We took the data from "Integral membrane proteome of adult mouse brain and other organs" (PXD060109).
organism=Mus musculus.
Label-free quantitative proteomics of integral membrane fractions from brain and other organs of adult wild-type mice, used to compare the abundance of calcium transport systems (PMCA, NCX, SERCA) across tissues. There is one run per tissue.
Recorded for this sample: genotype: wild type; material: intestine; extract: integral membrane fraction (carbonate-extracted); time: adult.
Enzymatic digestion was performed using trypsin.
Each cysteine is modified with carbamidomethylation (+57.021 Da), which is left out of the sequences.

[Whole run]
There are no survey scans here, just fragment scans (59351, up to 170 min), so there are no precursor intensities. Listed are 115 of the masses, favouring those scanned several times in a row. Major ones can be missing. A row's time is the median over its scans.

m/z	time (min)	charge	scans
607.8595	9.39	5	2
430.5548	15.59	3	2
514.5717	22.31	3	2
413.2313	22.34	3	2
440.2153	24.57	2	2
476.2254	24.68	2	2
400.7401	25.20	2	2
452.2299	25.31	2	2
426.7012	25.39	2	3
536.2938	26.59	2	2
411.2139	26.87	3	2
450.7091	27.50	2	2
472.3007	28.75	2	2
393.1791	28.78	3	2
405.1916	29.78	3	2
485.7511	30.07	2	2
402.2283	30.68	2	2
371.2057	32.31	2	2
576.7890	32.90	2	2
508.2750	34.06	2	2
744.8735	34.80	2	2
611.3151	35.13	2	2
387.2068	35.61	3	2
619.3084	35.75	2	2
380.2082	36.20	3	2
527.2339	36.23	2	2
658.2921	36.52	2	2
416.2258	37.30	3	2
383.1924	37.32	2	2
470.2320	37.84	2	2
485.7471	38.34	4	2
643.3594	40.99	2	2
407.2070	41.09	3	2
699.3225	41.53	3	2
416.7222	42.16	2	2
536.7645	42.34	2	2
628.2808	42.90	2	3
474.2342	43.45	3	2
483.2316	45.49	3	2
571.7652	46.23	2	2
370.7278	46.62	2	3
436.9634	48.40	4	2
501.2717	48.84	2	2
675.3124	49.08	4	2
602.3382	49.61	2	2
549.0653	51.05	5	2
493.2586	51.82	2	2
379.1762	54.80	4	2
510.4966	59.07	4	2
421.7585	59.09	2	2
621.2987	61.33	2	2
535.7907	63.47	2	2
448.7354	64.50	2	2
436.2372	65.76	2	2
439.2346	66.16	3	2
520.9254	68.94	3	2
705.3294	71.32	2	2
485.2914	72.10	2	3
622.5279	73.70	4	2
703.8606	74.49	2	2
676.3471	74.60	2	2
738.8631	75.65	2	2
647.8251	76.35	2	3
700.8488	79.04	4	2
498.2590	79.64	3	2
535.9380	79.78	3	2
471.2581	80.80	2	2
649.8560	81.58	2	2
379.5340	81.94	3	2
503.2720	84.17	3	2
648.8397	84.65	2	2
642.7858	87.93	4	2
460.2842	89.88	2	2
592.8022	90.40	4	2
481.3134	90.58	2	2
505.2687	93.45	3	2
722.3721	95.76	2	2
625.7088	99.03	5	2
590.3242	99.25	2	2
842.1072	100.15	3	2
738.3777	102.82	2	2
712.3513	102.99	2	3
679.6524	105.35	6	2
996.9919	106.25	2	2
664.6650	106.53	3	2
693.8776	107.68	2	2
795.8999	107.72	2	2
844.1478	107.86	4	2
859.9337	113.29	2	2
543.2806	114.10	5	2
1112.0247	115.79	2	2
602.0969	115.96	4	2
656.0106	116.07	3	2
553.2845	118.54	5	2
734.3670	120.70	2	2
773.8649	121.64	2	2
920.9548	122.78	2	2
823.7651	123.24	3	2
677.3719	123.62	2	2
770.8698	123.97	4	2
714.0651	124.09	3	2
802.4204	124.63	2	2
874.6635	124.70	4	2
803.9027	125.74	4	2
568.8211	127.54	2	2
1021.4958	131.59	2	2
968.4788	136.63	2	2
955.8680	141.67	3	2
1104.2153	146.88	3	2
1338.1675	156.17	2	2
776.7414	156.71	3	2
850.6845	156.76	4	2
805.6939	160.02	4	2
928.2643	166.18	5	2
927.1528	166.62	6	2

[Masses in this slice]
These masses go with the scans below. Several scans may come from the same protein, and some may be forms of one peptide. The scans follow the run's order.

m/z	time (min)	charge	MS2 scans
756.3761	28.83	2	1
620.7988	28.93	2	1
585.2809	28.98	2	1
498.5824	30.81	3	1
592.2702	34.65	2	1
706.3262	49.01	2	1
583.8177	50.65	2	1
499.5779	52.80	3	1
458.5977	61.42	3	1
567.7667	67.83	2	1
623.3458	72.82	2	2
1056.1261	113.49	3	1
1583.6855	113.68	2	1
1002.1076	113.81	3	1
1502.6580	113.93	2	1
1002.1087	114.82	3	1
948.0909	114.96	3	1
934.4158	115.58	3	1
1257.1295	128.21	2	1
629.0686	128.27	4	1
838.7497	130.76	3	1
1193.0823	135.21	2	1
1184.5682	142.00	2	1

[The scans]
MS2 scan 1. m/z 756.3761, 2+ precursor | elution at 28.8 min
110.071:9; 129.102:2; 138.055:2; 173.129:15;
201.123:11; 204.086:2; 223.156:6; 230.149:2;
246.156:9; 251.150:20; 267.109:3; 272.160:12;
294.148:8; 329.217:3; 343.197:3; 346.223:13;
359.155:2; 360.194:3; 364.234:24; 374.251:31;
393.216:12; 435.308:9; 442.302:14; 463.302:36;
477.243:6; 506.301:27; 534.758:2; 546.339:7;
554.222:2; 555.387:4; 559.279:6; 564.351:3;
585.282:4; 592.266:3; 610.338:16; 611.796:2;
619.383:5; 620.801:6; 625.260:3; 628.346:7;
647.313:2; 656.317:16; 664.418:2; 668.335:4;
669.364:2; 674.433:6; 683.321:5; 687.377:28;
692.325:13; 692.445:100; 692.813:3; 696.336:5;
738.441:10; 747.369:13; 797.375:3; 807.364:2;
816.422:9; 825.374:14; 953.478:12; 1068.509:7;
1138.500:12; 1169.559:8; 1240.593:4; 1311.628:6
Annotation: y3 +ARK = 374.251; y6 +PTD = 687.377; y7 +E = 816.422; y8 +H = 953.478; y8++ = 477.243; y9 +D = 1068.509; y9++ = 534.758; y10 +T = 1169.559; y10++ = 585.282; y11 +A = 1240.593; y11++ = 620.801; y12 +A = 1311.628; y12++ = 656.317; b2 +SI = 201.123; b3 +A = 272.160; b4 +A = 343.197; b7 +TDH = 696.336; b8 +E = 825.374; b11 +PTD = 1138.500; b13++ +AR = 683.321; y1-H2O = 129.102; y6-H2O = 669.364; y11-H2O++ = 611.796; y12-H2O++ = 647.313; b8-H2O = 807.364; a2 = 173.129; a7 = 668.335; a8 = 797.375; prec-H2O++ = 747.369; int AATD = 359.155; imm. H = 110.071
Interpretation: SIAATDHEPTDARK
Posterior probability: 99%
Source protein: Glutamyl aminopeptidase (Enpep, P16406)

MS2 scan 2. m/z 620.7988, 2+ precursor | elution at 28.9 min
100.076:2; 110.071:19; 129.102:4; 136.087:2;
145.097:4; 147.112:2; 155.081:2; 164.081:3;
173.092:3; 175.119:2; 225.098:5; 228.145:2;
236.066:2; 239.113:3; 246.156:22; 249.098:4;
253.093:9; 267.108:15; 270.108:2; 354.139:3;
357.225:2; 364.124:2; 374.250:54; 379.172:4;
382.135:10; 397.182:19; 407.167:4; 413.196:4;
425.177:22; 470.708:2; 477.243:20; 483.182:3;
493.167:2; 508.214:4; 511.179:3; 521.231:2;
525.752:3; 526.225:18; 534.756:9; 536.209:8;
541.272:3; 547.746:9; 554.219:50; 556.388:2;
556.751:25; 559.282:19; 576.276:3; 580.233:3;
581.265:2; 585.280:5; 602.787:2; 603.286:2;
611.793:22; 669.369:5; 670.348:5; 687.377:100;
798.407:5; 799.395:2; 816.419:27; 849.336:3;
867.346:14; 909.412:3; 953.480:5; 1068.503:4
Relative to scan 1, the neutral mass is about 271.15 Da lighter. Recurring here: scan 1's y3, y6, y7, y8, y8++, y9, y9++ and y10++. Shifted by that mass, divided by the ion's charge: that scan's b7 to 425.177 (b4 here), b8 to 554.219 (b5 here), b11 to 867.346 (b8 here), b13++ to 547.746 (b10++ here).
Annotation: y1 +K = 147.112; y3 +AR = 374.250; y6 +PTD = 687.377; y7 +E = 816.419; y8 +H = 953.480; y8++ = 477.243; y9 +D = 1068.503; y9++ = 534.756; y10++ +T = 585.280; b2 +AT = 173.092; b4 +DH = 425.177; b5 +E = 554.219; b8 +PTD = 867.346; b10++ +AR = 547.746; y1-H2O = 129.102; y3-NH3 = 357.225; y6-H2O = 669.369; y6-NH3 = 670.348; y7-H2O = 798.407; y7-NH3 = 799.395; y9-H2O++ = 525.752; y10-H2O++ = 576.276; b2-H2O = 155.081; b3-H2O = 270.108; b4-H2O = 407.167; b5-H2O = 536.209; b8-H2O = 849.336; a2 = 145.097; a4 = 397.182; a5 = 526.225; prec-H2O++ = 611.793; int DH-CO = 225.098; int AR = 228.145; int HE-CO = 239.113; int HE-H2O = 249.098; int DH = 253.093; int HE = 267.108; int TDH = 354.139; int DHE-H2O = 364.124; int DHE = 382.135; int TDHE = 483.182; int PTDAR = 541.272; imm. H = 110.071
Interpretation: ATDHEPTDARK
Posterior probability: 99%
Source protein: Glutamyl aminopeptidase (Enpep, P16406)

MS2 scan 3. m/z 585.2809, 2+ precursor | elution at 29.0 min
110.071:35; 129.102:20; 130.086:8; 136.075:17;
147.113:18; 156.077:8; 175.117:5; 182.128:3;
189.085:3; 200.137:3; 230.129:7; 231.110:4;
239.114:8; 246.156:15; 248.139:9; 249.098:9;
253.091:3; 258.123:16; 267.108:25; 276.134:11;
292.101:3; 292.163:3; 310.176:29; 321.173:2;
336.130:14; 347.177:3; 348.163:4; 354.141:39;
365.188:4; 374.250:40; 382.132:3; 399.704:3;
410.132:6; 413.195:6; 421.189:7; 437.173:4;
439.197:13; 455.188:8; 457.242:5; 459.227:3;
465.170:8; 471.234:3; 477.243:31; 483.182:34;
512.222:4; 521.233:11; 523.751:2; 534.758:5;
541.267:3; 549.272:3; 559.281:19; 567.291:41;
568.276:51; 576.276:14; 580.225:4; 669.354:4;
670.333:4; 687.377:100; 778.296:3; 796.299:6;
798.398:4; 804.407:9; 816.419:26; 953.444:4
Against scan 2, this peptide measures about 71.04 Da lighter. Recurring here: scan 2's y1, y3, y6, y7, y8++ and y9++. Moved by the same mass, divided by the ion's charge: that scan's b4 to 354.141 (b3 here), b5 to 483.182 (b4 here), b10++ to 512.222 (b9++ here).
Annotation: y1 +K = 147.113; y3 +AR = 374.250; y6 +PTD = 687.377; y7 +E = 816.419; y8++ +H = 477.243; y9++ +D = 534.758; b3 +TDH = 354.141; b4 +E = 483.182; b9++ = 512.222; y1-H2O = 129.102; y1-NH3 = 130.086; y7-H2O++ = 399.704; b3-H2O = 336.130; b4-H2O = 465.170; b7-H2O = 778.296; a2 = 189.085; a4 = 455.188; prec-H2O++ = 576.276; int HE-CO = 239.114; int HE-H2O = 249.098; int DH = 253.091; int HE = 267.108; int DHE = 382.132; imm. H = 110.071
Interpretation: TDHEPTDARK
Posterior probability: 99%
Source protein: Glutamyl aminopeptidase (Enpep, P16406)

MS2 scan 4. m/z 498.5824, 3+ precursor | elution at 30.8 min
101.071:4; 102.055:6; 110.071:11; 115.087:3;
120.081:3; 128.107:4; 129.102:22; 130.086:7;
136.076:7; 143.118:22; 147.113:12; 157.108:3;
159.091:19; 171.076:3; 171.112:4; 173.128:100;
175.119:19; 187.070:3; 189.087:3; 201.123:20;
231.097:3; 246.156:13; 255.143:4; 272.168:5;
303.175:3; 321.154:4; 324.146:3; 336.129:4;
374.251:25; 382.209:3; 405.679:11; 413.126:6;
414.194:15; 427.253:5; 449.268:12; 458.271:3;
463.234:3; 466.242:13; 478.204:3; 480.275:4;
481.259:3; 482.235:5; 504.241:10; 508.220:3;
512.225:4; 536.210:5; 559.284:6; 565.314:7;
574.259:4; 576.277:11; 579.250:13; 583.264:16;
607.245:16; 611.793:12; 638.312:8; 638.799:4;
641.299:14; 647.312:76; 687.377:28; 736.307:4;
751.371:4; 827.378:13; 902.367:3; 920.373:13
Annotation: y1 +K = 147.113; y3 +AR = 374.251; y6 +PTD = 687.377; y10++ = 576.277; y11++ +A = 611.793; y12++ +A = 647.312; b2 +SI = 201.123; y1-H2O = 129.102; y1-NH3 = 130.086; y12-H2O++ = 638.312; y12-NH3++ = 638.799; a2 = 173.128; int DA = 187.070; int TD(-18.01)H = 336.129; imm. E = 102.055; imm. H = 110.071
Interpretation: SIAATD(-18.01)HEPTDARK
Posterior probability: 20%
Alternatives: SIAAT(-18.01)DHEPTDARK (prob. 10%); SIAATDHE(-18.01)PTDARK (prob. 5%)
Source protein: Glutamyl aminopeptidase (Enpep, P16406), if the peptide is right

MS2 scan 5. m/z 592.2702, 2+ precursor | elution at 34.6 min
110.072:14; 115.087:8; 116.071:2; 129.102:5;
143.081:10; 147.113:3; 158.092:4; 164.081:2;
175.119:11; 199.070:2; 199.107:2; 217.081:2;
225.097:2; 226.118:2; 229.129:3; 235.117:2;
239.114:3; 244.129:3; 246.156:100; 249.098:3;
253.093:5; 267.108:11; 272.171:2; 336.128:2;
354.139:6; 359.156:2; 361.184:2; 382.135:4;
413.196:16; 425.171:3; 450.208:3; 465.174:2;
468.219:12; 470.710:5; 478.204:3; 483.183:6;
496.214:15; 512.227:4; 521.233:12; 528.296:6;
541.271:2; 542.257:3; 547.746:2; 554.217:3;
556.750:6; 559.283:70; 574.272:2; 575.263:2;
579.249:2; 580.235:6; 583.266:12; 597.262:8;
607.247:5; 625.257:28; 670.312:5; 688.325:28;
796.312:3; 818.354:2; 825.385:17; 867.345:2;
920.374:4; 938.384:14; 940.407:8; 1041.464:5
Annotation: y1 +R = 175.119; y2 +A = 246.156; y3 +D = 361.184; y5 +PT = 559.283; y6 +E = 688.325; y7 +H = 825.385; y7++ = 413.196; y8 +D = 940.407; y8++ = 470.710; y9 +T = 1041.464; y9++ = 521.233; y10++ +A = 556.750; b2 +AA = 143.081; b3 +T = 244.129; b4 +D = 359.156; b5 +H = 496.214; b6 +E = 625.257; b9 +PTD = 938.384; y1-NH3 = 158.092; y2-NH3 = 229.129; y5-H2O = 541.271; y5-NH3 = 542.257; y6-H2O = 670.312; y9-H2O++ = 512.227; y10-H2O++ = 547.746; b3-H2O = 226.118; b5-H2O = 478.204; b6-H2O = 607.247; b9-H2O = 920.374; a2 = 115.087; a5 = 468.219; a6 = 597.262; prec-H2O++ = 583.266; int TD-H2O = 199.070; int PT = 199.107; int TD = 217.081; int DH-CO = 225.097; int HE-CO = 239.114; int HE-H2O = 249.098; int DH = 253.093; int HE = 267.108; int TDH-H2O = 336.128; int TDH = 354.139; int DHE = 382.135; int TDHE = 483.183; imm. H = 110.072
Interpretation: AATDHEPTDAR
Posterior probability: 99%
Source protein: Glutamyl aminopeptidase (Enpep, P16406)

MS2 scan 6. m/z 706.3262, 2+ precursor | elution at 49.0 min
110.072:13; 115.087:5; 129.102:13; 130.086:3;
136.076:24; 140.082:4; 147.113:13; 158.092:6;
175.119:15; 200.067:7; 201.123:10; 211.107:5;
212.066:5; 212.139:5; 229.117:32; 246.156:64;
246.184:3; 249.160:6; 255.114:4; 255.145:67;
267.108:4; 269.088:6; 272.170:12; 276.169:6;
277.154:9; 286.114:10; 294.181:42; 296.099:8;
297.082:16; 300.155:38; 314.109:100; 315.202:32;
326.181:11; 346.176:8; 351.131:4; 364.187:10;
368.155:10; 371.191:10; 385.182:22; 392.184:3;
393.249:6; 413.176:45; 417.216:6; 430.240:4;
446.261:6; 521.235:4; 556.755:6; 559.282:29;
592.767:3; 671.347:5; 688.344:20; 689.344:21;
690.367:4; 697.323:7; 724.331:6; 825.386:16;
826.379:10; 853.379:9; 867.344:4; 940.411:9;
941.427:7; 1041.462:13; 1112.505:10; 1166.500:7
Annotation: y1 +R = 175.119; y2 +A = 246.156; y5 +PTD = 559.282; y7 +HE = 825.386; y8 +D = 940.411; y9 +T = 1041.462; y9++ = 521.235; y10 +A = 1112.505; y10++ = 556.755; b2 +S(+27.99)I = 229.117; b3 +A = 300.155; b4 +A = 371.191; b7 +TDH = 724.331; b8 +E = 853.379; b11 +PTD = 1166.500; y1-NH3 = 158.092; b2-H2O = 211.107; a2 = 201.123; prec-H2O++ = 697.323; imm. H = 110.072
Interpretation: S(+27.99)IAATDHEPTDAR
Posterior probability: 45%
Alternatives: (+27.99)-SIAATDHEPTDAR (prob. 40%)
Source protein: Glutamyl aminopeptidase (Enpep, P16406)

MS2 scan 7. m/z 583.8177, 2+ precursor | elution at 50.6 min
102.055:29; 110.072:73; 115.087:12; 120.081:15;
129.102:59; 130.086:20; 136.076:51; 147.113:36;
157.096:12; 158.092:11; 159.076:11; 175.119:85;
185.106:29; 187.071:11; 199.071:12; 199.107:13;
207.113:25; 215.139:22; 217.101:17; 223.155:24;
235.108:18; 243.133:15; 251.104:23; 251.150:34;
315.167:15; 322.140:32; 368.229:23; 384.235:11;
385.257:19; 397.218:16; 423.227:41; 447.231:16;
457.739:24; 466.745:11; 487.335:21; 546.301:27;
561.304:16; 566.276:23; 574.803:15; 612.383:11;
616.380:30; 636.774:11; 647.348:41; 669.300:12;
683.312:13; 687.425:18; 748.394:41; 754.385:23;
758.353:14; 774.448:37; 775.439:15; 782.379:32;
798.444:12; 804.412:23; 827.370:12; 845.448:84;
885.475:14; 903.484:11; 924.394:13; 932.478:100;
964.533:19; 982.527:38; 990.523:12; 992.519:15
Annotation: y1 +R = 175.119; y3 +PI = 385.257; y5 +QV = 612.383; y7 +GE = 798.444; y8 +S = 885.475; y9 +P = 982.527; b1 +(+27.99)-R = 185.106; b6 = 683.312; b7 +V = 782.379; b9 +PI = 992.519; y1-NH3 = 158.092; y3-NH3 = 368.229; y9-H2O = 964.533; a7 = 754.385; prec-H2O++ = 574.803; imm. E = 102.055
Interpretation: (+27.99)-RPSGEQVPIR
Posterior probability: 85%
Source protein: Glutamyl aminopeptidase (Enpep, P16406)

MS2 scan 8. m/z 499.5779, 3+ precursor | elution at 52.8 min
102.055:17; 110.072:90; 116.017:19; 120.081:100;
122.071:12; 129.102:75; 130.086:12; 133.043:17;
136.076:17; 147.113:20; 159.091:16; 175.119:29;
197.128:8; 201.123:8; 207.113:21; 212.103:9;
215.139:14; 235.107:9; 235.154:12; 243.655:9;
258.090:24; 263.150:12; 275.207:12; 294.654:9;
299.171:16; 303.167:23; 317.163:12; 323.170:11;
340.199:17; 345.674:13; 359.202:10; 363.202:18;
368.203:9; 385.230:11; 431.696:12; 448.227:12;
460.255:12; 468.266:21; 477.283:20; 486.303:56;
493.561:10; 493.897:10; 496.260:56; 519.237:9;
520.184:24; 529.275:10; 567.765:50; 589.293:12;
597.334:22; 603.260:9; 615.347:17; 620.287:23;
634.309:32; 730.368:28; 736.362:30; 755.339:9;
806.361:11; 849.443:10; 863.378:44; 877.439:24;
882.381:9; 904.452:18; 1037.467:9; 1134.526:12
Annotation: y1 +K = 147.113; y2 +K = 275.207; y4 +PN = 486.303; y4++ = 243.655; y5 +E = 615.347; y6 +D = 730.368; y7 +F = 877.439; y8 +C = 1037.467; y8++ = 519.237; y9 +P = 1134.526; y9++ = 567.765; b3 +KSF = 363.202; b4 +P = 460.255; b5 +C = 620.287; b7 +FD = 882.381; y1-H2O = 129.102; y1-NH3 = 130.086; y5-H2O = 597.334; y5-H2O++ = 299.171; b5-NH3 = 603.260; prec-NH3+++ = 493.897; int PNK = 340.199; int PCFD = 520.184; imm. E = 102.055; imm. F = 120.081; imm. C(cam) = 133.043
Interpretation: KSFPCFDEPNKK
Posterior probability: 99%
Source protein: Glutamyl aminopeptidase (Enpep, P16406)
Further peaks fit a co-eluting peptide: RPGGQHGGDWSWR, charge 3, m/z 499.24; its peaks: y1 = 175.119; b4 = 368.203; y3 = 448.227; b5 = 496.260; y4 = 634.309; y6 = 806.361; y7 = 863.378

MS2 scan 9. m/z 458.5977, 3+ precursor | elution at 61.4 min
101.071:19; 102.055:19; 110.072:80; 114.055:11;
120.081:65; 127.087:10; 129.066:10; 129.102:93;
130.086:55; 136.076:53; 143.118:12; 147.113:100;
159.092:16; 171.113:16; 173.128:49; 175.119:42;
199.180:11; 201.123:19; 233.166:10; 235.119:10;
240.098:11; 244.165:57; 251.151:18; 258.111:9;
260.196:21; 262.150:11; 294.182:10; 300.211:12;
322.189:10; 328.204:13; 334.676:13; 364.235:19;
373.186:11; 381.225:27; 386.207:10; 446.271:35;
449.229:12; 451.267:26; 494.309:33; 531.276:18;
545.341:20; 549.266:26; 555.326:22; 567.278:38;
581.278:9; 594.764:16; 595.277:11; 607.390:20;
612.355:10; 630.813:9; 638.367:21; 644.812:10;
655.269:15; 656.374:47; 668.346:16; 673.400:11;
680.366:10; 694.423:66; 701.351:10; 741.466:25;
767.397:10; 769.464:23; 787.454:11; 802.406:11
Annotation: y1 +K = 147.113; y2 +P = 244.165; y3 +H = 381.225; y4 +I = 494.309; y5 +I = 607.390; y6 +S = 694.423; b3++ +KST = 159.092; b5 +YS = 567.278; b6 +I = 680.366; b7 +S = 767.397; y1-H2O = 129.102; y1-NH3 = 130.086; b5-H2O = 549.266; int IIH = 364.235; int SIIH = 451.267; imm. H = 110.072; imm. Y = 136.076
Interpretation: KSTYSISIIHPK
Posterior probability: 99%
Source protein: Glutamyl aminopeptidase (Enpep, P16406)

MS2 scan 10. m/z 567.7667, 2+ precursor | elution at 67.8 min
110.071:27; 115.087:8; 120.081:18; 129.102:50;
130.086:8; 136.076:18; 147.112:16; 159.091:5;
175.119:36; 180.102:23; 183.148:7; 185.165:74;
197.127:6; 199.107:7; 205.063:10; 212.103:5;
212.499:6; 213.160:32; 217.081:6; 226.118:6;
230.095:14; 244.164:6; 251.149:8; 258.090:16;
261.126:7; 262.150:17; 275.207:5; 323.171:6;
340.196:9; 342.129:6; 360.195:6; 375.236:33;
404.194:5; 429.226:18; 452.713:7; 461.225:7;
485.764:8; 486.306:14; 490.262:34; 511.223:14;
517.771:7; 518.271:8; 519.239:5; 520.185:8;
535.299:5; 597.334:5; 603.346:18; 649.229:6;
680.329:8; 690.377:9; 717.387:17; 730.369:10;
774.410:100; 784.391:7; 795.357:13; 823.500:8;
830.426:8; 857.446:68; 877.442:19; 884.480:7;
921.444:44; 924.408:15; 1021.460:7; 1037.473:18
Relative to scan 8, this peptide measures about 362.19 Da lighter. The peaks in common include scan 8's y1, y2, y4, y6, y7, y8 and y8++. Moved by the same mass: scan 8's b5 to 258.090 (b2 here), b7 to 520.185 (b4 here).
Annotation: y1 +K = 147.112; y2 +K = 275.207; y4 +PN = 486.306; y6 +DE = 730.369; y7 +F = 877.442; y8 +C = 1037.473; y8++ = 519.239; b2 +PC = 258.090; b4 +FD = 520.185; b5 +E = 649.229; y1-H2O = 129.102; y1-NH3 = 130.086; y5-H2O = 597.334; a2 = 230.095; imm. F = 120.081
Interpretation: PCFDEPNKK
Posterior probability: 99%
Source protein: Glutamyl aminopeptidase (Enpep, P16406)

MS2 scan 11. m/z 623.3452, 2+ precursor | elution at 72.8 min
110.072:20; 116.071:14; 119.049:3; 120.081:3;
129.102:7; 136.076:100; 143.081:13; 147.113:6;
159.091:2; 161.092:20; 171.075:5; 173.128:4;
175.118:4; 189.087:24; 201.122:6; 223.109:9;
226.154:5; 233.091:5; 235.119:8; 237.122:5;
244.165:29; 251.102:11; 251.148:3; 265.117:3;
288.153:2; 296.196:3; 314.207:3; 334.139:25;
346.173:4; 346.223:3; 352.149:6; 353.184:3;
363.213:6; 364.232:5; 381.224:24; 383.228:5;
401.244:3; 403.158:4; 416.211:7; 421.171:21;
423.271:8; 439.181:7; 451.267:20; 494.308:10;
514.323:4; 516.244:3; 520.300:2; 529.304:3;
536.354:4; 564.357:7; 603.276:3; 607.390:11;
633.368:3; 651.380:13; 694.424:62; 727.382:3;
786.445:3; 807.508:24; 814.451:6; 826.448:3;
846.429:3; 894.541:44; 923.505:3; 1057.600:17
Compared with scan 9, the neutral mass is about 128.10 Da lighter. Shared peaks include that scan's y1, y2, y3, y4, y5 and y6. Shifted by that mass: scan 9's b5 to 439.181 (b4 here).
Annotation: y1 +K = 147.113; y2 +P = 244.165; y3 +H = 381.224; y4 +I = 494.308; y5 +I = 607.390; y6 +S = 694.424; y7 +I = 807.508; y8 +S = 894.541; y9 +Y = 1057.600; y9++ = 529.304; b2 +ST = 189.087; b3 +Y = 352.149; b4 +S = 439.181; y1-H2O = 129.102; y2-H2O = 226.154; y3-H2O = 363.213; y9-H2O++ = 520.300; b2-H2O = 171.075; b3-H2O = 334.139; b4-H2O = 421.171; a2 = 161.092; int SI-CO = 173.128; int SI = 201.122; int YS-CO = 223.109; int YS-H2O = 233.091; int HP = 235.119; int TY-CO = 237.122; int YS = 251.102; int IH = 251.148; int TY = 265.117; int SIS = 288.153; int ISI-H2O = 296.196; int ISI = 314.207; int IIH = 364.232; int SIIH = 451.267; imm. H = 110.072; imm. Y = 136.076
Interpretation: STYSISIIHPK
Posterior probability: 99%
Source protein: Glutamyl aminopeptidase (Enpep, P16406)

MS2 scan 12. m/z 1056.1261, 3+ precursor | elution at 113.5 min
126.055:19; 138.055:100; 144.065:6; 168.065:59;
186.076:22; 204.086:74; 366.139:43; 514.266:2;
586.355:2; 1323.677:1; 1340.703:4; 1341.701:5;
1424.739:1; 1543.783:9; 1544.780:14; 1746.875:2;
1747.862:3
Annotation: no assignments
Interpretation: not identified

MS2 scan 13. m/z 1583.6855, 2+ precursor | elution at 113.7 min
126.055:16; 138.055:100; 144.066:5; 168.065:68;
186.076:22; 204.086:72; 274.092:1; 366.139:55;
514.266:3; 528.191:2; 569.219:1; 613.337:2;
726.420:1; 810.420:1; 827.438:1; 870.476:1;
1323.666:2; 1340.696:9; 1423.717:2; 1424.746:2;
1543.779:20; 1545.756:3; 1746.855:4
Annotation: y4 = 514.266; y5 +V = 613.337; y6 +L = 726.420; y8 +GS = 870.476; b8 = 827.438; b8-NH3 = 810.420; ox HexNAc fragment = 138.055; ox HexNAc fragment = 144.066; ox HexNAc-2H2O = 168.065; ox HexNAc-H2O = 186.076; ox HexNAc = 204.086; ox HexHexNAc = 366.139; ox Hex2HexNAc = 528.191; Y0 = 1340.696; Y1 = 1543.779; Y2 = 1746.855
Interpretation: GWLN(+1825.66)GSLVGFYK
Posterior probability: 90%
Source protein: Glutamyl aminopeptidase (Enpep, P16406)

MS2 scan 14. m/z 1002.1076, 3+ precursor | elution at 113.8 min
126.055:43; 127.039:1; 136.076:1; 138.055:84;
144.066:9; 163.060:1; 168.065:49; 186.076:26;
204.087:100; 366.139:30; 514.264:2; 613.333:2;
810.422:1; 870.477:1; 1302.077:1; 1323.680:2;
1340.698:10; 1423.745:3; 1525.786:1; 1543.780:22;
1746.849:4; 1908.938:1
Annotation: y4 = 514.264; y5 +V = 613.333; y8 +GSL = 870.477; b8-NH3 = 810.422; ox HexNAc fragment = 138.055; ox HexNAc fragment = 144.066; ox HexNAc-2H2O = 168.065; ox HexNAc-H2O = 186.076; ox HexNAc = 204.087; ox HexHexNAc = 366.139; Y0 = 1340.698; Y1 = 1543.780; Y2 = 1746.849; Y3 = 1908.938; imm. Y = 136.076
Interpretation: GWLN(+1663.61)GSLVGFYK
Posterior probability: 90%
Source protein: Glutamyl aminopeptidase (Enpep, P16406)

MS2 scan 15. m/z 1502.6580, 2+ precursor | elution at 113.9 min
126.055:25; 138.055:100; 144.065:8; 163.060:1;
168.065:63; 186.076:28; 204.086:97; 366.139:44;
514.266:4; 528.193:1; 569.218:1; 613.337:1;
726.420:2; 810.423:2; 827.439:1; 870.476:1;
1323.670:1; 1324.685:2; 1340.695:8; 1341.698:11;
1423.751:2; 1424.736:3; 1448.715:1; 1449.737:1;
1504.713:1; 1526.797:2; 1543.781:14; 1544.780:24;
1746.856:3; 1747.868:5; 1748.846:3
Annotation: y4 = 514.266; y5 +V = 613.337; y6 +L = 726.420; y8 +GS = 870.476; b8 = 827.439; b8-NH3 = 810.423; ox HexNAc fragment = 138.055; ox HexNAc fragment = 144.065; ox HexNAc-2H2O = 168.065; ox HexNAc-H2O = 186.076; ox HexNAc = 204.086; ox HexHexNAc = 366.139; ox Hex2HexNAc = 528.193; Y0 = 1340.695; Y1 = 1543.781; Y2 = 1746.856; Y0 isotope = 1341.698; Y1 isotope = 1544.780
Interpretation: GWLN(+1663.61)GSLVGFYK
Posterior probability: 90%
Source protein: Glutamyl aminopeptidase (Enpep, P16406)

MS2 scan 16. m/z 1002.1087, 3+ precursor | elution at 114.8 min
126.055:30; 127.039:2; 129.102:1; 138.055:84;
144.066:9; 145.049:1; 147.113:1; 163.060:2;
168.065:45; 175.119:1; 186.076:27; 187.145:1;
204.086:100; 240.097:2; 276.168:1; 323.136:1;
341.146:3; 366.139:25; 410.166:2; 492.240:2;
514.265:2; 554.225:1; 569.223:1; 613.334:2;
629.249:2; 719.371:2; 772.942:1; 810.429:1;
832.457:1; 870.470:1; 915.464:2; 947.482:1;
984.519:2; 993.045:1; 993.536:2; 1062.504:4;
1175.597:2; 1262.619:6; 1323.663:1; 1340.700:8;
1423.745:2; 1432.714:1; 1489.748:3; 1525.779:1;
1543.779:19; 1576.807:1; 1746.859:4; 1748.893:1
Annotation: y1 +K = 147.113; y4 +GFY = 514.265; y5 +V = 613.334; y8 +GSL = 870.470; y9 +N = 984.519; y1-H2O = 129.102; ox HexNAc fragment = 138.055; ox HexNAc fragment = 144.066; ox HexNAc-2H2O = 168.065; ox HexNAc-H2O = 186.076; ox HexNAc = 204.086; ox HexHexNAc = 366.139; Y0 = 1340.700; Y1 = 1543.779; Y2 = 1746.859
Interpretation: GWLN(+1663.61)GSLVGFYK
Posterior probability: 90%
Source protein: Glutamyl aminopeptidase (Enpep, P16406)

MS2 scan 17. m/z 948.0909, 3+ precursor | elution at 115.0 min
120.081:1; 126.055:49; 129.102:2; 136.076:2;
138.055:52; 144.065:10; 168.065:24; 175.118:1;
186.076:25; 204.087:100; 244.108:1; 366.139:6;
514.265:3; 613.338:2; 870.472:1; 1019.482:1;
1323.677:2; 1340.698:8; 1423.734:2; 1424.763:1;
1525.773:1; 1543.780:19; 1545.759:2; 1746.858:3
Annotation: y4 = 514.265; y5 +V = 613.338; y8 +GSL = 870.472; b2 +GW = 244.108; y1-H2O = 129.102; ox HexNAc fragment = 138.055; ox HexNAc fragment = 144.065; ox HexNAc-2H2O = 168.065; ox HexNAc-H2O = 186.076; ox HexNAc = 204.087; ox HexHexNAc = 366.139; Y0 = 1340.698; Y1 = 1543.780; Y2 = 1746.858; imm. F = 120.081; imm. Y = 136.076
Interpretation: GWLN(+1501.56)GSLVGFYK
Posterior probability: 90%
Source protein: Glutamyl aminopeptidase (Enpep, P16406)

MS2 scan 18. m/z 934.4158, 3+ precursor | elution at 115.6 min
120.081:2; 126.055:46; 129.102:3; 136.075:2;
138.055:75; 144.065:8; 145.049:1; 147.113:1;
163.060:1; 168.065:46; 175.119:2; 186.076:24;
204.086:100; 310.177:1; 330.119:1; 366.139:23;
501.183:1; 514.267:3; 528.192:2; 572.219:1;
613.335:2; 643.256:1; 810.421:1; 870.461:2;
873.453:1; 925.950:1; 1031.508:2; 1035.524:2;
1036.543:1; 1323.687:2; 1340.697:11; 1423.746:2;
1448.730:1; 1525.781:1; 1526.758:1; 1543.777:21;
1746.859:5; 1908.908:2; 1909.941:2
Annotation: y1 +K = 147.113; y2 +Y = 310.177; y4 +GF = 514.267; y5 +V = 613.335; y1-H2O = 129.102; b8-NH3 = 810.421; ox HexNAc fragment = 138.055; ox HexNAc fragment = 144.065; ox HexNAc-2H2O = 168.065; ox HexNAc-H2O = 186.076; ox HexNAc = 204.086; ox HexHexNAc = 366.139; ox Hex2HexNAc = 528.192; Y0 = 1340.697; Y1 = 1543.777; Y2 = 1746.859; Y3 = 1908.908; imm. F = 120.081; imm. Y = 136.075
Interpretation: GWLN(+1460.53)GSLVGFYK
Posterior probability: 90%
Source protein: Glutamyl aminopeptidase (Enpep, P16406)

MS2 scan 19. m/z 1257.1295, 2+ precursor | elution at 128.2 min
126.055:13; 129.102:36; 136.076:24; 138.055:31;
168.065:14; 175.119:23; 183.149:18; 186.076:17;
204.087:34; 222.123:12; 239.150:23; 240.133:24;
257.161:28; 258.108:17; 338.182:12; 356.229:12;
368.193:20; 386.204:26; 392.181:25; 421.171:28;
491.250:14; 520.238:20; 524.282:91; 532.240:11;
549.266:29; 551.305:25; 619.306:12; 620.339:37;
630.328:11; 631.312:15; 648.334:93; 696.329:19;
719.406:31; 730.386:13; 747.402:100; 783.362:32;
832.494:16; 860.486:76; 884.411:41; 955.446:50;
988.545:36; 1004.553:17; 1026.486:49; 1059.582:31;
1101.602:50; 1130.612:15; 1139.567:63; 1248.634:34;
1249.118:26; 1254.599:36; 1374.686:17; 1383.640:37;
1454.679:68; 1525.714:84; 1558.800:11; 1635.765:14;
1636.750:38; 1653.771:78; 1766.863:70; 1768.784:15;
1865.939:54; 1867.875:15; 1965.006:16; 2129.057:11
Annotation: y1 +R = 175.119; y2 +Y = 338.182; y4 +SV = 524.282; y6 +GD = 696.329; y7 +S = 783.362; y8 +T = 884.411; y9 +A = 955.446; y10 +A = 1026.486; y11 +L = 1139.567; y12 +D = 1254.599; y13 +E = 1383.640; y14 +A = 1454.679; y15 +A = 1525.714; y16 +Q = 1653.771; y17 +I = 1766.863; y18 +V = 1865.939; y19 +V = 1965.006; b2 +KQ = 257.161; b3 +E = 386.204; b4 +Y = 549.266; b5 +V = 648.334; b6 +V = 747.402; b7 +I = 860.486; b8 +Q = 988.545; b9 +A = 1059.582; b10 +A = 1130.612; b11++ +E = 630.328; b12 +D = 1374.686; b14 +LA = 1558.800; y16-H2O = 1635.765; y16-NH3 = 1636.750; b2-H2O = 239.150; b2-NH3 = 240.133; b3-H2O = 368.193; b4-NH3 = 532.240; b5-NH3 = 631.312; a5 = 620.339; a6 = 719.406; a7 = 832.494; int QE = 258.108; int EYV = 392.181; int QEY = 421.171; int EYVV = 491.250; int QEYV = 520.238; imm. Y = 136.076
Interpretation: KQEYVVIQAAEDLAATSGDSVYR
Posterior probability: 99%
Source protein: Glutamyl aminopeptidase (Enpep, P16406)

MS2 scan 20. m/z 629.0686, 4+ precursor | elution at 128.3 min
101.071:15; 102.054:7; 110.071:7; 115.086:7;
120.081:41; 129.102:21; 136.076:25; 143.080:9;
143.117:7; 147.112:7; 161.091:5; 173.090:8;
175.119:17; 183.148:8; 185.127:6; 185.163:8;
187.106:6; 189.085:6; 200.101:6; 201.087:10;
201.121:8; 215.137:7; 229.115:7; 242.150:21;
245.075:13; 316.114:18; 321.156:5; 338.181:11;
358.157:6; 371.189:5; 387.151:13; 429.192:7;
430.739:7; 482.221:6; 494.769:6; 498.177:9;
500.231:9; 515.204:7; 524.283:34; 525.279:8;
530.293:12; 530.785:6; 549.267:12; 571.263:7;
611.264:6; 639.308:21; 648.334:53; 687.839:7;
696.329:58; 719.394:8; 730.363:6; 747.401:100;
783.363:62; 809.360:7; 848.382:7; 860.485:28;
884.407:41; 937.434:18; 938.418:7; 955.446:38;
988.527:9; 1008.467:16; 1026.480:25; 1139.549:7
The same neutral mass as scan 19, in a different charge state and at about the same time. Recurring here: scan 19's y1, y2, y4, y6, y7, y8, y9 and y10.
Annotation: y1 +R = 175.119; y2 +Y = 338.181; y4 +SV = 524.283; y5 +D = 639.308; y6 +G = 696.329; y7 +S = 783.363; y8 +T = 884.407; y9 +A = 955.446; y10 +A = 1026.480; b4 = 549.267; b5 +V = 648.334; b6 +V = 747.401; b7 +I = 860.485; b8++ +Q = 494.769; b9++ +A = 530.293; b12++ +AED = 687.839; y2-NH3 = 321.156; y9-H2O = 937.434; y9-NH3 = 938.418; y10-H2O = 1008.467; b2-H2O++ = 120.081; int AA-CO = 115.086; int AA = 143.080; int TS-CO = 161.091; int AT = 173.090; int LA = 185.127; int SV = 187.106; int TS = 189.085; int QA = 200.101; int AE = 201.087; int DL-CO = 201.121; int DL = 229.115; int IQ = 242.150; int ED = 245.075; int AED = 316.114; int EDL = 358.157; int DLAA = 371.189; int AAED = 387.151; imm. Q = 101.071; imm. E = 102.054; imm. Y = 136.076
Interpretation: KQEYVVIQAAEDLAATSGDSVYR
Posterior probability: 99%
Source protein: Glutamyl aminopeptidase (Enpep, P16406)

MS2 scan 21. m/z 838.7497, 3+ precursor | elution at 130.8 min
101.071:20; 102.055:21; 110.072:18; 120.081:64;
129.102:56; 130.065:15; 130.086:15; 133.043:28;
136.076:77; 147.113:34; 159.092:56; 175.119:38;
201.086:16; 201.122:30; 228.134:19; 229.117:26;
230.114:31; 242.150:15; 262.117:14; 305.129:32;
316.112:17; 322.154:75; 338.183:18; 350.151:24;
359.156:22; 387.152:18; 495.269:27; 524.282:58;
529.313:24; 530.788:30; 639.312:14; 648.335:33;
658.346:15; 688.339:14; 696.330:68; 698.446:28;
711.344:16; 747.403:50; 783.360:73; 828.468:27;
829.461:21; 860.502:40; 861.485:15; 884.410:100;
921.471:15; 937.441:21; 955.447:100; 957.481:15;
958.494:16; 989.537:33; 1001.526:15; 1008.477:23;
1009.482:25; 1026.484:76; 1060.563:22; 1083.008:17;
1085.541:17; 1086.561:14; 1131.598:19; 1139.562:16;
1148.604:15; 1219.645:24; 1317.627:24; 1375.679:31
Relative to scan 20, the neutral mass is about 0.98 Da heavier. Recurring here: that scan's y2, y4, y5, y6, y7, y8, y9 and y10. Shifted by that mass, divided by the ion's charge: scan 20's b8++ to 495.269, b9++ to 530.788, b12++ to 688.339.
Annotation: y1 +R = 175.119; y2 +Y = 338.183; y4 +SV = 524.282; y5 +D = 639.312; y6 +G = 696.330; y7 +S = 783.360; y8 +T = 884.410; y9 +A = 955.447; y10 +A = 1026.484; y11 +L = 1139.562; b5 = 648.335; b6 +V = 747.403; b8 +IQ(+0.98) = 989.537; b8++ = 495.269; b9 +A = 1060.563; b9++ = 530.788; b10 +A = 1131.598; b12 +ED = 1375.679; b12++ = 688.339; y9-H2O = 937.441; y10-H2O = 1008.477; b2-H2O++ = 120.081; int Q(+0.98)A = 201.086; int DL-CO = 201.122; int DL = 229.117; int AED = 316.112; int GDSV = 359.156; int AAED = 387.152; imm. Q = 101.071; imm. E = 102.055; imm. Y = 136.076; y10-H2O isotope = 1009.482
Interpretation: KQEYVVIQ(+0.98)AAEDLAATSGDSVYR
Posterior probability: 90%
Source protein: Glutamyl aminopeptidase (Enpep, P16406)

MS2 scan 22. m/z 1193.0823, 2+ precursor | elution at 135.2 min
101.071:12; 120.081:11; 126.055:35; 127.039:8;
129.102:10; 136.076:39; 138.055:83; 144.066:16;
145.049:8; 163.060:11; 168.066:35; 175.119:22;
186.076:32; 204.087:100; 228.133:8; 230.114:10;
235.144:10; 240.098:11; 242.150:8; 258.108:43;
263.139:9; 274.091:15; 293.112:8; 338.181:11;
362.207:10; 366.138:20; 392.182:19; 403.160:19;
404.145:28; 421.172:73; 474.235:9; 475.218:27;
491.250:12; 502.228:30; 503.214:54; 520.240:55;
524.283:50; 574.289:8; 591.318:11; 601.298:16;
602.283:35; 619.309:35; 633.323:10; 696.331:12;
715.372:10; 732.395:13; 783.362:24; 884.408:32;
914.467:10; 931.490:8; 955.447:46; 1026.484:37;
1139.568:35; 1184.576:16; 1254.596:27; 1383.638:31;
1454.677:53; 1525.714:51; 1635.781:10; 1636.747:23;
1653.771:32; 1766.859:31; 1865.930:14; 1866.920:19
Against scan 19, the neutral mass is about 128.09 Da lighter. The peaks in common include scan 19's y11, y12, y13, y14, y15, y16, y17 and y18. Shifted by that mass: scan 19's b3 to 258.108 (b2 here), b4 to 421.172 (b3 here), b5 to 520.240 (b4 here), b6 to 619.309 (b5 here), b7 to 732.395 (b6 here).
Annotation: y1 +R = 175.119; y2 +Y = 338.181; y4 +SV = 524.283; y6 +GD = 696.331; y7 +S = 783.362; y8 +T = 884.408; y9 +A = 955.447; y10 +A = 1026.484; y11 +L = 1139.568; y12 +D = 1254.596; y13 +E = 1383.638; y14 +A = 1454.677; y15 +A = 1525.714; y16 +Q = 1653.771; y17 +I = 1766.859; y18 +V = 1865.930; b2 +QE = 258.108; b3 +Y = 421.172; b4 +V = 520.240; b5 +V = 619.309; b6 +I = 732.395; b8 +QA = 931.490; y16-NH3 = 1636.747; b2-H2O = 240.098; b3-H2O = 403.160; b3-NH3 = 404.145; b4-H2O = 502.228; b4-NH3 = 503.214; b5-H2O = 601.298; b5-NH3 = 602.283; b6-NH3 = 715.372; b8-NH3 = 914.467; a1 = 101.071; a2 = 230.114; a5 = 591.318; prec-NH3++ = 1184.576; int YV-CO = 235.144; int IQ = 242.150; int YV = 263.139; int EY = 293.112; int YVV = 362.207; int EYV = 392.182; int EYVV = 491.250; imm. Y = 136.076; y18 isotope = 1866.920
Interpretation: QEYVVIQAAEDLAATSGDSVYR
Posterior probability: 99%
Source protein: Glutamyl aminopeptidase (Enpep, P16406)

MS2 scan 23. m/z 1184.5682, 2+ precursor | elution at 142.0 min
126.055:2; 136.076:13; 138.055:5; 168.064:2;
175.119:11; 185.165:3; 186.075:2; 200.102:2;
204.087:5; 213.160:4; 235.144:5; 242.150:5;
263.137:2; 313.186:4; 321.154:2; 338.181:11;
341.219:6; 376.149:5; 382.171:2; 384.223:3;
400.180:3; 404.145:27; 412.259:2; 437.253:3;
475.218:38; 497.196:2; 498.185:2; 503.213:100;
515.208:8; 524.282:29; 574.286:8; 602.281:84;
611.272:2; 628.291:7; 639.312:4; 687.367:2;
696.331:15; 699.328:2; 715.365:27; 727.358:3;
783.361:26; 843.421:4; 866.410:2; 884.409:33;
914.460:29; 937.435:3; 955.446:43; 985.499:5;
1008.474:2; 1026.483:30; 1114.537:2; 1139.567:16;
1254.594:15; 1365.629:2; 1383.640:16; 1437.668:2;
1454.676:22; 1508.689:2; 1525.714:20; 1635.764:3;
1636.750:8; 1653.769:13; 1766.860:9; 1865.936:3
Against scan 22, this peptide measures about 17.03 Da lighter. The peaks in common include that scan's y11, y12, y13, y14, y15, y16, y17 and y18. Moved by the same mass: that scan's b3 to 404.145, b4 to 503.213, b5 to 602.281, b6 to 715.365, b8 to 914.460.
Annotation: y1 +R = 175.119; y2 +Y = 338.181; y3 +V = 437.253; y4 +S = 524.282; y5 +D = 639.312; y6 +G = 696.331; y7 +S = 783.361; y8 +T = 884.409; y9 +A = 955.446; y10 +A = 1026.483; y11 +L = 1139.567; y12 +D = 1254.594; y13 +E = 1383.640; y14 +A = 1454.676; y15 +A = 1525.714; y16 +Q = 1653.769; y17 +I = 1766.860; y18 +V = 1865.936; b3 +(-17.03)-QEY = 404.145; b4 +V = 503.213; b5 +V = 602.281; b6 +I = 715.365; b7 +Q = 843.421; b8 +A = 914.460; b9 +A = 985.499; b10 +E = 1114.537; y2-NH3 = 321.154; y9-H2O = 937.435; y10-H2O = 1008.474; y13-H2O = 1365.629; y15-NH3 = 1508.689; y16-H2O = 1635.764; y16-NH3 = 1636.750; a3 = 376.149; a4 = 475.218; a5 = 574.286; a6 = 687.367; int VI-CO = 185.165; int QA = 200.102; int VI = 213.160; int YV-CO = 235.144; int IQ = 242.150; int YV = 263.137; int IQA = 313.186; int VIQ = 341.219; int IQAA = 384.223; int QAAE = 400.180; imm. Y = 136.076
Interpretation: (-17.03)-QEYVVIQAAEDLAATSGDSVYR
Posterior probability: 99%
Source protein: Glutamyl aminopeptidase (Enpep, P16406)

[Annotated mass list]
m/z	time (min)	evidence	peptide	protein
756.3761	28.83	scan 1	SIAATDHEPTDARK	Enpep
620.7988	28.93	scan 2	ATDHEPTDARK	Enpep
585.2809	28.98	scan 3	TDHEPTDARK	Enpep
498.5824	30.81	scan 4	SIAATD(-18.01)HEPTDARK (only a guess)	Enpep, if the peptide is right
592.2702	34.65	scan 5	AATDHEPTDAR	Enpep
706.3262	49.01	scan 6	S(+27.99)IAATDHEPTDAR (site uncertain)	Enpep
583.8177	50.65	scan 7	(+27.99)-RPSGEQVPIR	Enpep
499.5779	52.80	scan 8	KSFPCFDEPNKK	Enpep
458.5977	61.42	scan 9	KSTYSISIIHPK	Enpep
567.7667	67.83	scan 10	PCFDEPNKK	Enpep
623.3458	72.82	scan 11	STYSISIIHPK	Enpep
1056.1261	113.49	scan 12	not assigned	-
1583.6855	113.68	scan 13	GWLN(+1825.66)GSLVGFYK	Enpep
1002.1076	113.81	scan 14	GWLN(+1663.61)GSLVGFYK	Enpep
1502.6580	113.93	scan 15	GWLN(+1663.61)GSLVGFYK	Enpep
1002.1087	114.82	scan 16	GWLN(+1663.61)GSLVGFYK	Enpep
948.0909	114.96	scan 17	GWLN(+1501.56)GSLVGFYK	Enpep
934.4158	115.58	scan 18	GWLN(+1460.53)GSLVGFYK	Enpep
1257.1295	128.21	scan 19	KQEYVVIQAAEDLAATSGDSVYR	Enpep
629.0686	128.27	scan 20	KQEYVVIQAAEDLAATSGDSVYR	Enpep
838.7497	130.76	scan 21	KQEYVVIQ(+0.98)AAEDLAATSGDSVYR	Enpep
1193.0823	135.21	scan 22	QEYVVIQAAEDLAATSGDSVYR	Enpep
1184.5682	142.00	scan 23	(-17.03)-QEYVVIQAAEDLAATSGDSVYR	Enpep

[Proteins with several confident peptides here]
- Scans 1, 2, 3, 5, 6, 7, 8, 9, 10, 11, 13, 14, 15, 16, 17, 18, 19, 20, 21, 22 and 23: 13 peptides of Glutamyl aminopeptidase (Enpep, P16406). These scans cover residues 141-150, 157-179, 186-197 and 208-243 of its 945 residues. Scan 4 may belong here too.